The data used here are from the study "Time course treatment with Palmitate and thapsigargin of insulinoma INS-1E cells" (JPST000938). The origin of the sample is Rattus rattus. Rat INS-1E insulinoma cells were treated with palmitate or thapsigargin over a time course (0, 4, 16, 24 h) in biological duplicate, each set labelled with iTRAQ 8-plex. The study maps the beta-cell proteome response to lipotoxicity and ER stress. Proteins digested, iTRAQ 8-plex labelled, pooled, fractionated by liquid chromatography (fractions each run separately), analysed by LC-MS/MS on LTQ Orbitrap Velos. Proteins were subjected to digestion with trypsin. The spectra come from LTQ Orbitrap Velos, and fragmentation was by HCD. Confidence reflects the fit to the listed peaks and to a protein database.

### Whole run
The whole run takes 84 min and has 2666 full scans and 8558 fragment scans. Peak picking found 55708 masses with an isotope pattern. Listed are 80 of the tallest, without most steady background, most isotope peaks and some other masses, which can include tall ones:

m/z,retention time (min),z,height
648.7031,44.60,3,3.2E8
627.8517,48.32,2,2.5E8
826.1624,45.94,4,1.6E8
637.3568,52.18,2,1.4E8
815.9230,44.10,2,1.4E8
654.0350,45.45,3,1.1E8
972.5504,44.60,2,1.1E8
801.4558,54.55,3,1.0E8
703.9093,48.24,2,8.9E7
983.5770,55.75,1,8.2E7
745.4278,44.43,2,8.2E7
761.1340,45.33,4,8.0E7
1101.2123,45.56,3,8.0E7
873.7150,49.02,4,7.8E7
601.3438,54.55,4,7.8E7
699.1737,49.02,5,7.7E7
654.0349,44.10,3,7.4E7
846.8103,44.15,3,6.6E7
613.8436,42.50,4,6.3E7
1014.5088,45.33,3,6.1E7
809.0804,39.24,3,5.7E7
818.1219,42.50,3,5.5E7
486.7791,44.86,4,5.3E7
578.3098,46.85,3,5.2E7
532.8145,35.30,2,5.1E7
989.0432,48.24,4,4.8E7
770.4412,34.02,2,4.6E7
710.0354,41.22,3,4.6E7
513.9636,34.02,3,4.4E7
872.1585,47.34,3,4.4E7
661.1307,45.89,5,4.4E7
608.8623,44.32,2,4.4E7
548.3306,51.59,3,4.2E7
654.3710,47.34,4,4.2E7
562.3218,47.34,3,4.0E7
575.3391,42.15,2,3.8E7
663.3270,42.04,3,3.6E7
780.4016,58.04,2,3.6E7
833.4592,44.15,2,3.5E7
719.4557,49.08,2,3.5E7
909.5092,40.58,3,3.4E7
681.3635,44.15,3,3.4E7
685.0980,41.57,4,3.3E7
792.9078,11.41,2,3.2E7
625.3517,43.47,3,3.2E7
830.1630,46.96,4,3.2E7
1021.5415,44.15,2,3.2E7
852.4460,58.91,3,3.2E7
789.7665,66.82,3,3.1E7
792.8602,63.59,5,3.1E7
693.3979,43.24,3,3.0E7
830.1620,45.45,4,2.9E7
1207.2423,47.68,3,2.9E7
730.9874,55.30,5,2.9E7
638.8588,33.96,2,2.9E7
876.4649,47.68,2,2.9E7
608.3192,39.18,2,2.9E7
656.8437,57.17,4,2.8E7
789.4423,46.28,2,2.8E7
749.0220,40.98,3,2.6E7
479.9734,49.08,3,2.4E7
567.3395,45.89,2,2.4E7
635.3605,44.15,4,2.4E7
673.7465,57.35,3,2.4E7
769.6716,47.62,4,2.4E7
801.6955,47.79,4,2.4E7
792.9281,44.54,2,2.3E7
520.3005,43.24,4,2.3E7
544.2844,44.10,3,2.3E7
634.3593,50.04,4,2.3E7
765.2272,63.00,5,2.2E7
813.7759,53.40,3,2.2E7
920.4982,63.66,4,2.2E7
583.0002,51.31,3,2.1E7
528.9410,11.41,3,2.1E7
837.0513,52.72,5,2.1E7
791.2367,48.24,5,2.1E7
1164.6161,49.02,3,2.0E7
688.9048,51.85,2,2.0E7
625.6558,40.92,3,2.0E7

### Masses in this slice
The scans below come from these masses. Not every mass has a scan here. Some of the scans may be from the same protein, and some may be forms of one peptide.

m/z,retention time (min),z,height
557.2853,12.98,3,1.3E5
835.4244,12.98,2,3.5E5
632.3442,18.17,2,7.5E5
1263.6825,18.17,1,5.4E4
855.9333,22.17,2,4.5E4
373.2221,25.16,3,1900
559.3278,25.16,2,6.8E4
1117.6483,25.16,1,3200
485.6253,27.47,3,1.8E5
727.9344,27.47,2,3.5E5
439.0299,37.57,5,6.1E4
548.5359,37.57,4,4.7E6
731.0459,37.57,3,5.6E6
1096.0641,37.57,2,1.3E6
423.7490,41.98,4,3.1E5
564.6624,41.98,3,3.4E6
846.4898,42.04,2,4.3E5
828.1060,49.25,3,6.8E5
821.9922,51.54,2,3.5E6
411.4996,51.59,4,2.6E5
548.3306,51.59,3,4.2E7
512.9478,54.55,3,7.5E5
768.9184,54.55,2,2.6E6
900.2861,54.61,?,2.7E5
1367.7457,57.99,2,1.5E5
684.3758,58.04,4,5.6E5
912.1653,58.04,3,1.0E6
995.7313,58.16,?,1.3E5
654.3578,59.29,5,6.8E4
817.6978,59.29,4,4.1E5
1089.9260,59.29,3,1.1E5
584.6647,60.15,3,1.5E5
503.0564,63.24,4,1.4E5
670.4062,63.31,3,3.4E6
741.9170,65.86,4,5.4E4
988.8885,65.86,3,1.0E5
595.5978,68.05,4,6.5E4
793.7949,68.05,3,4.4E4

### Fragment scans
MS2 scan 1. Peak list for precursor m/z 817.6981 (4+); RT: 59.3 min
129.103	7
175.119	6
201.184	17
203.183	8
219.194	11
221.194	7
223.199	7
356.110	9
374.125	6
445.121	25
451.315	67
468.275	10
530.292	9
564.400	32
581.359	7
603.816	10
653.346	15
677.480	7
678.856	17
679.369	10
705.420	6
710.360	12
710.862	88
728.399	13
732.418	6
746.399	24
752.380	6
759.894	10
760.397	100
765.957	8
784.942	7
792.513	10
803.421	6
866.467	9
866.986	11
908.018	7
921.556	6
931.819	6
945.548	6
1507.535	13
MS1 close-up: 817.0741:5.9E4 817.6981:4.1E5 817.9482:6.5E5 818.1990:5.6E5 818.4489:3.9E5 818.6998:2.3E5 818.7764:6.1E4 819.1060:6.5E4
Best hit: [+304.2054]-YLVQHNM[+15.9949]VDVLVTTAGGVEEDLIK[+304.2054]
Probability: 99%
Runners-up: nothing close
Protein: Deoxyhypusine synthase (Dhps, Q6AY53, Rattus norvegicus)
Identified fragments: 356.110: int EED-H2O | 374.125: int EED | 451.315: y1 | 468.275: b1 | 530.292: b6²⁺ | 564.400: y2 | 581.359: b2 | 603.816: b7²⁺ | 653.346: b8²⁺ | 677.480: y3 | 710.862: b9²⁺ | 760.397: b10²⁺ | 792.513: y4 | 866.467: b12²⁺ | 921.556: y5 | 945.548: b5

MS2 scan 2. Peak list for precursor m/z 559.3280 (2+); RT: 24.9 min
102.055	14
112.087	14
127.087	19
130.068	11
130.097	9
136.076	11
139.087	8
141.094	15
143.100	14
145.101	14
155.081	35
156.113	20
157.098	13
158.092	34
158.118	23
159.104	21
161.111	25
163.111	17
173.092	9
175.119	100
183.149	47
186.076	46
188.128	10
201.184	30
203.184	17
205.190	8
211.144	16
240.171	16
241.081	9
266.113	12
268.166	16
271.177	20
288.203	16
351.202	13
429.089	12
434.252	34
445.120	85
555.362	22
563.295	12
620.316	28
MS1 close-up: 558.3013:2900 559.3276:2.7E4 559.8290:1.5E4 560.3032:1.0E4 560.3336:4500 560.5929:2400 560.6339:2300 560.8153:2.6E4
Best hit: [+304.2054]-EEGPIIR
Probability: 90%
Runners-up: nothing close
Protein: Rho guanine nucleotide exchange factor 11 (Arhgef11, Q9ES67, Rattus norvegicus)
Identified fragments: 102.055: Imm-E | 112.087: Imm-R-NH3 | 158.092: y1-NH3 | 175.119: y1 | 268.166: int GPI | 271.177: y2-NH3 | 288.203: y2 | 434.252: b1 | 555.362: y5 | 563.295: b2 | 620.316: b3

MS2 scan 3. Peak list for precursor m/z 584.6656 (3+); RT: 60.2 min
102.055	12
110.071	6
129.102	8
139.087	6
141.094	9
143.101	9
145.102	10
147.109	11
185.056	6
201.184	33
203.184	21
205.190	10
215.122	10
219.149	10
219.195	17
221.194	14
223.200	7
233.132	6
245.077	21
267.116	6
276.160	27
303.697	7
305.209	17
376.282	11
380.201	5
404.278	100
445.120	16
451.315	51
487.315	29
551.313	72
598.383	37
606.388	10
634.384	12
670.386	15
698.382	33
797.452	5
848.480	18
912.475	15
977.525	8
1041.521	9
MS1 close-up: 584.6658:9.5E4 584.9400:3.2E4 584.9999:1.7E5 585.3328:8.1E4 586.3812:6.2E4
Best hit: [+304.2054]-VM[+15.9949]FVDEIFK[+304.2054]
Probability: 99%
Runners-up: nothing close
Protein: E3 ubiquitin-protein ligase UHRF (Uhrf2, A0ABK0LZ93, Rattus norvegicus)
Identified fragments: 102.055: Imm-E | 245.077: int DE | 305.209: intact tag | 376.282: a1 | 404.278: b1 | 451.315: y1 | 487.315: b2-CH4SO | 551.313: b2 | 598.383: y2 | 634.384: b3-CH4SO | 670.386: a3 | 698.382: b3 | 797.452: b4 | 848.480: b5-CH4SO | 912.475: b5 | 977.525: b6-CH4SO | 1041.521: b6

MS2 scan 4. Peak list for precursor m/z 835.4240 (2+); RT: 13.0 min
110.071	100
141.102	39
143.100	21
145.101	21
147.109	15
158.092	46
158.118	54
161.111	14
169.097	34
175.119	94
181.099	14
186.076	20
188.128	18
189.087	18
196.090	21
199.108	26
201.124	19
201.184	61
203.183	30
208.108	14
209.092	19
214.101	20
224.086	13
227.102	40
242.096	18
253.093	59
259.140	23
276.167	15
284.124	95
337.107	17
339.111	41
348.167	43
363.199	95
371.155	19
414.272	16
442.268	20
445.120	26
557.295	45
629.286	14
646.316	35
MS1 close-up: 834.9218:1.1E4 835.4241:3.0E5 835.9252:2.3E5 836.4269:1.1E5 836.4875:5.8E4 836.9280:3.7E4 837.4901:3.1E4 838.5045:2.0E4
Best hit: [+304.2054]-HDLQPEPADSTR
Probability: 99%
Runners-up: nothing close
Protein: Metal transporter (Cnnm3, D4ACK7, Rattus norvegicus)
Identified fragments: 110.071: Imm-H | 158.092: y1-NH3 | 175.119: y1 | 259.140: y2-NH3 | 276.167: y2 | 284.124: int PAD | 363.199: y3 | 371.155: int PADS | 414.272: a1 | 442.268: b1 | 557.295: b2 | 629.286: y6-NH3 | 646.316: y6

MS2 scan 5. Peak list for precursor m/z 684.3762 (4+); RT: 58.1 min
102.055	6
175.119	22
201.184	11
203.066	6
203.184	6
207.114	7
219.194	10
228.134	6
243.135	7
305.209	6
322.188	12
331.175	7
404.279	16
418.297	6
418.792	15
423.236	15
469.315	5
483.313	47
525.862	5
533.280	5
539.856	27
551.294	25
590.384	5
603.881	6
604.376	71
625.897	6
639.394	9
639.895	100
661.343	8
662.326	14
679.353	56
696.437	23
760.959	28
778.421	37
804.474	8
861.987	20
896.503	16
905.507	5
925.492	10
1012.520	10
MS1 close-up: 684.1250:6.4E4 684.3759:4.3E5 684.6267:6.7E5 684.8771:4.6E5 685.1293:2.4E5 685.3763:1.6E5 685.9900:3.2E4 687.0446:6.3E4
Best hit: [+304.2054]-VK[+304.2054]EIEAIESDSFVQQTFR
Probability: 99%
Runners-up: nothing close
Protein: Serine/Arginine-related protein 53 (Rsrc1, Q5PPJ2, Rattus norvegicus)
Identified fragments: 102.055: Imm-E | 175.119: y1 | 203.066: int SD | 228.134: int VQ | 243.135: int EI | 305.209: intact tag | 322.188: y2 | 331.175: y5-H2O²⁺ | 404.279: b1 | 418.792: b2²⁺ | 423.236: y3 | 483.313: b3²⁺ | 533.280: y4-H2O | 539.856: b4²⁺ | 551.294: y4 | 604.376: b5²⁺ | 639.895: b6²⁺ | 661.343: y5-H2O | 662.326: y5-NH3 | 679.353: y5 | 696.437: b7²⁺ | 760.959: b8²⁺ | 778.421: y6 | 804.474: b9²⁺ | 861.987: b10²⁺ | 896.503: b11-H2O²⁺ | 905.507: b11²⁺ | 925.492: y7 | 1012.520: y8

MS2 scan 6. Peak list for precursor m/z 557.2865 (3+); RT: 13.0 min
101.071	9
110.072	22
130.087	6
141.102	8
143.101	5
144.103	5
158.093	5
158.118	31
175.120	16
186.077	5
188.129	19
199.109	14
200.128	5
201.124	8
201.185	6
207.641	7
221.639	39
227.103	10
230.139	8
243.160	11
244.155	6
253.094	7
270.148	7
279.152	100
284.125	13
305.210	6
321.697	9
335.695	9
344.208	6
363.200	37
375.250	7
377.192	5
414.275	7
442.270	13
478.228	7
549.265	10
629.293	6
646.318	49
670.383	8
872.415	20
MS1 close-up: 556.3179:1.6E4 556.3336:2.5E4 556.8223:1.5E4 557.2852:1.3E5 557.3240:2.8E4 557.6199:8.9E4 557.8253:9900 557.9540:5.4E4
Same neutral mass as scan 4, in a different charge state and at about the same time. Shared peaks include that scan's b1, y1, y3 and y6.
Best hit: [+304.2054]-HDLQPEPADSTR
Probability: 99%
Runners-up: nothing close
Protein: Metal transporter (Cnnm3, D4ACK7, Rattus norvegicus)
Identified fragments: 101.071: Imm-Q | 110.072: Imm-H | 158.093: y1-NH3 | 175.120: y1 | 199.109: int PE-CO | 221.639: b1²⁺ | 227.103: int PE | 270.148: b2-H2O²⁺ | 279.152: b2²⁺ | 284.125: int PAD | 305.210: intact tag | 335.695: b3²⁺ | 363.200: y3 | 414.275: a1 | 442.270: b1 | 478.228: y4 | 549.265: y5 | 629.293: y6-NH3 | 646.318: y6 | 670.383: b3 | 872.415: y8

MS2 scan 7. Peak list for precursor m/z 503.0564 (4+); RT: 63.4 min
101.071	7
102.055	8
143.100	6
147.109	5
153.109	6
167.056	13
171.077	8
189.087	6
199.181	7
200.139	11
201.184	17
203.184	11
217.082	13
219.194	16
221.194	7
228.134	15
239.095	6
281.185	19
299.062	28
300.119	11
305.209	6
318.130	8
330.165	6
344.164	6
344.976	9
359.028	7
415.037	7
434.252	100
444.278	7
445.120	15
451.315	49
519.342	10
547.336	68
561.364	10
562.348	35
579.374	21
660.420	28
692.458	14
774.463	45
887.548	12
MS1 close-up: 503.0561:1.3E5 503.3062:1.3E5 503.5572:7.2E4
Best hit: [+304.2054]-EILNLTSELLQK[+304.2054]
Probability: 99%
Runners-up: nothing close
Protein: Actin-histidine N-methyltransferase (Setd3, G3V6U9, Rattus norvegicus)
Identified fragments: 101.071: Imm-Q | 102.055: Imm-E | 171.077: int TS-H2O | 189.087: int TS | 200.139: int LN-CO | 217.082: int SE | 228.134: int LN | 300.119: int TSE-H2O | 305.209: intact tag | 318.130: int TSE | 330.165: int SEL | 434.252: b1 | 451.315: y1 | 519.342: a2 | 547.336: b2 | 561.364: y2-H2O | 562.348: y2-NH3 | 579.374: y2 | 660.420: b3 | 692.458: y3 | 774.463: b4 | 887.548: b5

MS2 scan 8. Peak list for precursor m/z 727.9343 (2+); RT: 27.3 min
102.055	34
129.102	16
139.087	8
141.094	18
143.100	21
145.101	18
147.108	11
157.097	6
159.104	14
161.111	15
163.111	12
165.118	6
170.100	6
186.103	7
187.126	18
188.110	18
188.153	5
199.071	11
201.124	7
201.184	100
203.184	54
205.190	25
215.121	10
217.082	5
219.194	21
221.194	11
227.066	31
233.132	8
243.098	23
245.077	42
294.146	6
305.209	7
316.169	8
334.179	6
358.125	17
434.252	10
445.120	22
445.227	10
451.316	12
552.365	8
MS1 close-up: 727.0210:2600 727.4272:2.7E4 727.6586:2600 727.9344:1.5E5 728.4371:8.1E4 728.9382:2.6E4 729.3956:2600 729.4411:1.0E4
Best hit: [+42.0106]-AEDIK[+304.2054]TK[+304.2054]
Probability: 85%
Runners-up: nothing close
Protein: Cytochrome c oxidase subunit 6B1 (Cox6b1, A6JA04, Rattus norvegicus)
Identified fragments: 102.055: Imm-E | 243.098: b2 | 305.209: intact tag | 358.125: b3 | 451.316: y1 | 552.365: y2

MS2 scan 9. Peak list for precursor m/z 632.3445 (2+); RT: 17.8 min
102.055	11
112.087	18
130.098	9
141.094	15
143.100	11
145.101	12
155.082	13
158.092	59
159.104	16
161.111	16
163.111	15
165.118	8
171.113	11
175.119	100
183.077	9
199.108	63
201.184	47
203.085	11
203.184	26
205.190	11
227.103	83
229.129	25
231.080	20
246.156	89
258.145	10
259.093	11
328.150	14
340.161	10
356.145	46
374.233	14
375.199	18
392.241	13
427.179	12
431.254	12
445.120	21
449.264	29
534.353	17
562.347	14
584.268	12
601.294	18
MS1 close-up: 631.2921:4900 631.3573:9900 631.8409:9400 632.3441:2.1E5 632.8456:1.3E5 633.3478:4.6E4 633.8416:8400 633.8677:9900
Best hit: [+304.2054]-SGLTPEEAR
Probability: 99%
Runners-up: nothing close
Protein: Formin homology 2 domain containing 3 (Fhod3, F1LRX2, Rattus norvegicus)
Identified fragments: 102.055: Imm-E | 112.087: Imm-R-NH3 | 158.092: y1-NH3 | 171.113: int GL | 175.119: y1 | 199.108: int TP | 227.103: int PE | 229.129: y2-NH3 | 246.156: y2 | 259.093: int EE | 328.150: int TPE | 356.145: int PEE | 375.199: y3 | 392.241: b1 | 427.179: int PEEA | 431.254: b2-H2O | 449.264: b2 | 534.353: a3 | 562.347: b3 | 584.268: y5-NH3 | 601.294: y5

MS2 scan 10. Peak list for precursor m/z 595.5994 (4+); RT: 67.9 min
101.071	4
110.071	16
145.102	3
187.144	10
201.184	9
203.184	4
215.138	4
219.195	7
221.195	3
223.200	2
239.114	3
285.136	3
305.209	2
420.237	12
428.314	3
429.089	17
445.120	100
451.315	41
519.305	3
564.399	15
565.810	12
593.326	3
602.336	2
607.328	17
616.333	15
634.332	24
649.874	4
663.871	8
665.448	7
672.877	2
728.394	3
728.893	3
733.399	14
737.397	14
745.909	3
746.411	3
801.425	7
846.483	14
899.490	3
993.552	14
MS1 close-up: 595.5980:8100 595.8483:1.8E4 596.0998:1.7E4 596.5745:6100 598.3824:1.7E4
Best hit: [+304.2054]-DVDVIFHTIEQLTIK[+304.2054]
Probability: 99%
Runners-up: nothing close
Protein: Rho guanine nucleotide exchange factor 11 (Arhgef11, Q9ES67, Rattus norvegicus)
Identified fragments: 101.071: Imm-Q | 110.071: Imm-H | 187.144: int TI-CO | 215.138: int TI | 239.114: int HT | 285.136: int FH | 305.209: intact tag | 420.237: b1 | 451.315: y1 | 519.305: b2 | 564.399: y2 | 565.810: b7²⁺ | 607.328: b8-H2O²⁺ | 616.333: b8²⁺ | 634.332: b3 | 663.871: b9-H2O²⁺ | 665.448: y3 | 672.877: b9²⁺ | 728.394: b10-H2O²⁺ | 728.893: b10-H2O²⁺ isotope | 733.399: b4 | 737.397: b10²⁺ | 801.425: b11²⁺ | 846.483: b5 | 899.490: b13-H2O²⁺ | 993.552: b6

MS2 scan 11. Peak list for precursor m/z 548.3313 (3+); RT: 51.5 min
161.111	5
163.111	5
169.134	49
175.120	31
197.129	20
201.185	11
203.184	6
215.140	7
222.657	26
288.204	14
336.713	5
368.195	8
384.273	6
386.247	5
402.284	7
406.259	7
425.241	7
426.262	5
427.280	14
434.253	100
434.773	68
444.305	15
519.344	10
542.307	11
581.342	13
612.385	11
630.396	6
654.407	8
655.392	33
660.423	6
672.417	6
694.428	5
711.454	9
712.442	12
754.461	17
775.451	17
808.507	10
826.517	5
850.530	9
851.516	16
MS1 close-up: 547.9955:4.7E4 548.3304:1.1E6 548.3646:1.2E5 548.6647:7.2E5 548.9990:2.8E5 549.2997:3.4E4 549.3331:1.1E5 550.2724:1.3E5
Best hit: [+304.2054]-EIIDPVLDRIR
Probability: 99%
Runners-up: nothing close
Protein: Tubulin alpha-4A chain (Tuba4a, Q5XIF6, Rattus norvegicus)
Identified fragments: 169.134: int PV-CO | 175.120: y1 | 197.129: int PV | 222.657: y3²⁺ | 288.204: y2 | 336.713: y5²⁺ | 386.247: y6²⁺ | 406.259: a1 | 425.241: int IDPV | 426.262: y7-NH3²⁺ | 427.280: y3-NH3 | 434.253: b1 | 434.773: y7²⁺ | 444.305: y3 | 519.344: a2 | 581.342: int PVLDR | 654.407: y5-H2O | 655.392: y5-NH3 | 660.423: b3 | 672.417: y5 | 694.428: int PVLDRI | 754.461: y6-NH3 | 775.451: b4 | 850.530: y7-H2O | 851.516: y7-NH3

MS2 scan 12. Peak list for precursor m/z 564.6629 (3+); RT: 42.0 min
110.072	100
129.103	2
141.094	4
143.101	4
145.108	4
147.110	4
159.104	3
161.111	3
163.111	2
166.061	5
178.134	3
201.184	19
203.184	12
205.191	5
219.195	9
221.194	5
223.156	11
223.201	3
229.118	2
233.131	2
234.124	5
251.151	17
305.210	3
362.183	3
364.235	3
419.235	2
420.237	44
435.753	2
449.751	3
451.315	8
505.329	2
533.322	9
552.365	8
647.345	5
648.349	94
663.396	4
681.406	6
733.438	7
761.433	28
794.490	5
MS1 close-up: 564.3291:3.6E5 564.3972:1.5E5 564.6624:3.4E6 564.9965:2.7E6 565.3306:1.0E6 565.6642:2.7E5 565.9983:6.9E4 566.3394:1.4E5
Best hit: [+304.2054]-DIDLHLETK[+304.2054]
Probability: 99%
Runners-up: nothing close
Protein: Transmembrane protein 161B (Tmem161b, A0A8I5Y238, Rattus norvegicus)
Identified fragments: 110.072: Imm-H | 223.156: int LH-CO | 229.118: int ID | 251.151: int LH | 305.210: intact tag | 364.235: int LHL | 420.237: b1 | 449.751: b5²⁺ | 451.315: y1 | 505.329: a2 | 533.322: b2 | 552.365: y2 | 648.349: b3 | 663.396: y3-H2O | 681.406: y3 | 733.438: a4 | 761.433: b4 | 794.490: y4

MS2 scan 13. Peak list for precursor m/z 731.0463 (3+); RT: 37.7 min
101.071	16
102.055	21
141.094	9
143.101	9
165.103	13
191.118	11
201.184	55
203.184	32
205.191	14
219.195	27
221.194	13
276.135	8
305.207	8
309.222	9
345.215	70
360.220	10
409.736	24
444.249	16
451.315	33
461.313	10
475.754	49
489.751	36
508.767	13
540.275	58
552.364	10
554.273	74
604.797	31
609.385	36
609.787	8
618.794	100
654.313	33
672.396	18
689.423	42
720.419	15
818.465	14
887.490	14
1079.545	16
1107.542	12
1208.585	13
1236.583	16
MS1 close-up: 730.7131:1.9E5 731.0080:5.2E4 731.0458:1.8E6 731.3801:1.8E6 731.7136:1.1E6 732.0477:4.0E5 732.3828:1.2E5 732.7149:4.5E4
Best hit: [+304.2054]-RLDEC[+57.0215]EEAFQGTK[+304.2054]
Probability: 99%
Runners-up: nothing close
Protein: Proteasome activator complex subunit 3 (Psme3, F7EVD4, Rattus norvegicus)
Identified fragments: 101.071: Imm-Q | 102.055: Imm-E | 276.135: int FQ | 305.207: intact tag | 345.215: b3²⁺ | 360.220: y4-H2O²⁺ | 409.736: b4²⁺ | 451.315: y1 | 461.313: b1 | 489.751: b5²⁺ | 552.364: y2 | 554.273: b6²⁺ | 609.385: y3 | 609.787: b7-H2O²⁺ | 618.794: b7²⁺ | 654.313: b8²⁺ | 672.396: b3-NH3 | 689.423: b3 | 720.419: y4-NH3 | 818.465: b4 | 1079.545: a6 | 1107.542: b6 | 1208.585: a7 | 1236.583: b7

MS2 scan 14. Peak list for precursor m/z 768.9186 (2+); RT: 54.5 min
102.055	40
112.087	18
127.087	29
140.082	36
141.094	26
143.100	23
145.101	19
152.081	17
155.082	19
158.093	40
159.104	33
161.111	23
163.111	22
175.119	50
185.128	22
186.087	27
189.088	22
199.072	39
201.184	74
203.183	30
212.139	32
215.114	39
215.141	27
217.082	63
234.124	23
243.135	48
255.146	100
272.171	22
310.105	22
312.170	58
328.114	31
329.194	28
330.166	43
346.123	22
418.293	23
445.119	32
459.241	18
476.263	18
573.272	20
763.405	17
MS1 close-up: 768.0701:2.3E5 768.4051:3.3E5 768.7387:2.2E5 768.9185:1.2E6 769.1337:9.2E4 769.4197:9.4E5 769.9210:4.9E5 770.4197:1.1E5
Best hit: [+304.2054]-LESELANFGPR
Probability: 99%
Runners-up: nothing close
Protein: Structural maintenance of chromosomes protein 1A (Smc1a, Q9Z1M9, Rattus norvegicus)
Identified fragments: 102.055: Imm-E | 112.087: Imm-R-NH3 | 158.093: y1-NH3 | 175.119: y1 | 255.146: y2-NH3 | 272.171: y2 | 312.170: y3-NH3 | 328.114: int ESE-H2O | 329.194: y3 | 330.166: int SEL | 346.123: int ESE | 418.293: b1 | 459.241: y4-NH3 | 476.263: y4 | 573.272: y5-NH3 | 763.405: b4

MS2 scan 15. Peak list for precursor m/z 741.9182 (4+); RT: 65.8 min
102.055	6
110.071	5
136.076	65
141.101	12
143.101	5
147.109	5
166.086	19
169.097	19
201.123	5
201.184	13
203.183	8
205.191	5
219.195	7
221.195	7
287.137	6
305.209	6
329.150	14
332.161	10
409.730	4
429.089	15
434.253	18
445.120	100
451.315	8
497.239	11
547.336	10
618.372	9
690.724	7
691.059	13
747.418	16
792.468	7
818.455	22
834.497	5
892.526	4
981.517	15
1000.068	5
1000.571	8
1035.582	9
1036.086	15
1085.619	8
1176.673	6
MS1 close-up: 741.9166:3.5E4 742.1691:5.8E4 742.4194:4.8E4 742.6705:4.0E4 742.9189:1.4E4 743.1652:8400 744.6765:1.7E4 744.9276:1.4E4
Best hit: [+304.2054]-EIAEAYLGK[+304.2054]TVTNAVVTVPAYF
Probability: 99%
Runners-up: nothing close
Protein: Heat shock cognate 71 kDa protein (Hspa8, P63018, Rattus norvegicus)
Identified fragments: 102.055: Imm-E | 136.076: Imm-Y | 141.101: int PA-CO | 166.086: y1 | 169.097: int PA | 201.123: int TV | 287.137: int TNA | 305.209: intact tag | 329.150: y2 | 332.161: int PAY | 434.253: b1 | 497.239: y4 | 547.336: b2 | 618.372: b3 | 747.418: b4 | 792.468: b9²⁺ | 818.455: b5 | 892.526: b11²⁺ | 981.517: b6 | 1000.068: b13²⁺ | 1000.571: b13²⁺ isotope | 1035.582: b14²⁺ | 1036.086: b14²⁺ isotope | 1176.673: b17-NH3²⁺

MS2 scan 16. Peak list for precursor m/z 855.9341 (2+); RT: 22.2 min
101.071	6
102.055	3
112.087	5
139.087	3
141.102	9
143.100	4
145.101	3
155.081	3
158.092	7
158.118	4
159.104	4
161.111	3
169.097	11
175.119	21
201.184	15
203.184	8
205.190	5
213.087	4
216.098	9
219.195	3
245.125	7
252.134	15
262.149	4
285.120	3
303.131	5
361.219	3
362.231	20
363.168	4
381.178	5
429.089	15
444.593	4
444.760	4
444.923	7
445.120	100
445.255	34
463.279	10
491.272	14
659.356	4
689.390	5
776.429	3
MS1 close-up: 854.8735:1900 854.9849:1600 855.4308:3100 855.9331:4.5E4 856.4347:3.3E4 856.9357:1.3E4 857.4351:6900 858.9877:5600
Best hit: [+304.2054]-GEPAM[+15.9949]ESSQIVSR
Probability: 99%
Runners-up: nothing close
Protein: Pericentriolar material 1 (Pcm1, A0A8I5ZUW5, Rattus norvegicus)
Identified fragments: 101.071: Imm-Q | 102.055: Imm-E | 112.087: Imm-R-NH3 | 158.092: y1-NH3 | 175.119: y1 | 245.125: y2-NH3 | 262.149: y2 | 285.120: int SSQ-H2O | 303.131: int SSQ | 361.219: y3 | 362.231: b1 | 463.279: a2 | 491.272: b2 | 659.356: b4 | 689.390: y6 | 776.429: y7

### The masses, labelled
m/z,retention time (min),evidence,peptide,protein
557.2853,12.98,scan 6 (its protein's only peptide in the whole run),[+304.2054]-HDLQPEPADSTR,Cnnm3 (rests on one peptide)
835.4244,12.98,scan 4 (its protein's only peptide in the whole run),[+304.2054]-HDLQPEPADSTR,Cnnm3 (rests on one peptide)
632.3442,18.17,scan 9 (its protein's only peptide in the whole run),[+304.2054]-SGLTPEEAR,Fhod3 (rests on one peptide)
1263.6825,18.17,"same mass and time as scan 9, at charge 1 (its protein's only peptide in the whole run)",[+304.2054]-SGLTPEEAR,Fhod3 (rests on one peptide)
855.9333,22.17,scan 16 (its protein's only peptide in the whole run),[+304.2054]-GEPAM[+15.9949]ESSQIVSR,Pcm1 (rests on one peptide)
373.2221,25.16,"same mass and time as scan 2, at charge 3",[+304.2054]-EEGPIIR,Arhgef11
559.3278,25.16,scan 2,[+304.2054]-EEGPIIR,Arhgef11
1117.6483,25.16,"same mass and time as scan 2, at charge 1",[+304.2054]-EEGPIIR,Arhgef11
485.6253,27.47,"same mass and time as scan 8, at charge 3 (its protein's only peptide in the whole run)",[+42.0106]-AEDIK[+304.2054]TK[+304.2054],Cox6b1 (rests on one peptide)
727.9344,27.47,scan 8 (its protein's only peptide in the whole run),[+42.0106]-AEDIK[+304.2054]TK[+304.2054],Cox6b1 (rests on one peptide)
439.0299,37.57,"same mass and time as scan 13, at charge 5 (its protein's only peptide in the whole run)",[+304.2054]-RLDEC[+57.0215]EEAFQGTK[+304.2054],Psme3 (rests on one peptide)
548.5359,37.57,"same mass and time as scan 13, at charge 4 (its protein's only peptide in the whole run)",[+304.2054]-RLDEC[+57.0215]EEAFQGTK[+304.2054],Psme3 (rests on one peptide)
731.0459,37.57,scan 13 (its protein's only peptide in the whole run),[+304.2054]-RLDEC[+57.0215]EEAFQGTK[+304.2054],Psme3 (rests on one peptide)
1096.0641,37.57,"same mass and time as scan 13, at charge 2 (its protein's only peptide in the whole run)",[+304.2054]-RLDEC[+57.0215]EEAFQGTK[+304.2054],Psme3 (rests on one peptide)
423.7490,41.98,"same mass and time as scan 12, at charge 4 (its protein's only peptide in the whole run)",[+304.2054]-DIDLHLETK[+304.2054],Tmem161b (rests on one peptide)
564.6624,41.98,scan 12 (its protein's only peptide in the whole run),[+304.2054]-DIDLHLETK[+304.2054],Tmem161b (rests on one peptide)
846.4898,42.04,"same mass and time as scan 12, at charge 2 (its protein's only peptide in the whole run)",[+304.2054]-DIDLHLETK[+304.2054],Tmem161b (rests on one peptide)
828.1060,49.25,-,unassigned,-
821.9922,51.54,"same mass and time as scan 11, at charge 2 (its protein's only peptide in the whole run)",[+304.2054]-EIIDPVLDRIR,Tuba4a (rests on one peptide)
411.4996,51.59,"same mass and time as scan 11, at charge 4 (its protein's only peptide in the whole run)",[+304.2054]-EIIDPVLDRIR,Tuba4a (rests on one peptide)
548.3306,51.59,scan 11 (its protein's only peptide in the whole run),[+304.2054]-EIIDPVLDRIR,Tuba4a (rests on one peptide)
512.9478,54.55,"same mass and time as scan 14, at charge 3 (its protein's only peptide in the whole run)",[+304.2054]-LESELANFGPR,Smc1a (rests on one peptide)
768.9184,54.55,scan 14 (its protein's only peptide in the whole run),[+304.2054]-LESELANFGPR,Smc1a (rests on one peptide)
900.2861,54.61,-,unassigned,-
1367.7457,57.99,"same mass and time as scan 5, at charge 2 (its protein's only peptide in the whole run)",[+304.2054]-VK[+304.2054]EIEAIESDSFVQQTFR,Rsrc1 (rests on one peptide)
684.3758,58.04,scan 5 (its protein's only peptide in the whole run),[+304.2054]-VK[+304.2054]EIEAIESDSFVQQTFR,Rsrc1 (rests on one peptide)
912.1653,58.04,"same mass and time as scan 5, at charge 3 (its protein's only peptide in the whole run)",[+304.2054]-VK[+304.2054]EIEAIESDSFVQQTFR,Rsrc1 (rests on one peptide)
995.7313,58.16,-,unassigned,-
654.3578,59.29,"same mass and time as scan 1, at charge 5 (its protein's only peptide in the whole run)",[+304.2054]-YLVQHNM[+15.9949]VDVLVTTAGGVEEDLIK[+304.2054],Dhps (rests on one peptide)
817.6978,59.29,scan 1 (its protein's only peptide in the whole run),[+304.2054]-YLVQHNM[+15.9949]VDVLVTTAGGVEEDLIK[+304.2054],Dhps (rests on one peptide)
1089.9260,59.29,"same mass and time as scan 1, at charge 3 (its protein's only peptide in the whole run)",[+304.2054]-YLVQHNM[+15.9949]VDVLVTTAGGVEEDLIK[+304.2054],Dhps (rests on one peptide)
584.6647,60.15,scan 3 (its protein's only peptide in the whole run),[+304.2054]-VM[+15.9949]FVDEIFK[+304.2054],Uhrf2 (rests on one peptide)
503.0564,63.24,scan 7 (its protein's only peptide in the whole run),[+304.2054]-EILNLTSELLQK[+304.2054],Setd3 (rests on one peptide)
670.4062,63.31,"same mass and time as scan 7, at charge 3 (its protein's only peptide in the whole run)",[+304.2054]-EILNLTSELLQK[+304.2054],Setd3 (rests on one peptide)
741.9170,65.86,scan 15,[+304.2054]-EIAEAYLGK[+304.2054]TVTNAVVTVPAYF,Hspa8
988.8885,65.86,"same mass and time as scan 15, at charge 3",[+304.2054]-EIAEAYLGK[+304.2054]TVTNAVVTVPAYF,Hspa8
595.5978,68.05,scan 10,[+304.2054]-DVDVIFHTIEQLTIK[+304.2054],Arhgef11
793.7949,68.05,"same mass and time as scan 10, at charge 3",[+304.2054]-DVDVIFHTIEQLTIK[+304.2054],Arhgef11

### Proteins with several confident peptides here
- Scans 2 and 10: 2 peptides of Rho guanine nucleotide exchange factor 11 (Arhgef11, Q9ES67, Rattus norvegicus). These scans cover residues 809-815 and 1426-1440 of its 1527 residues.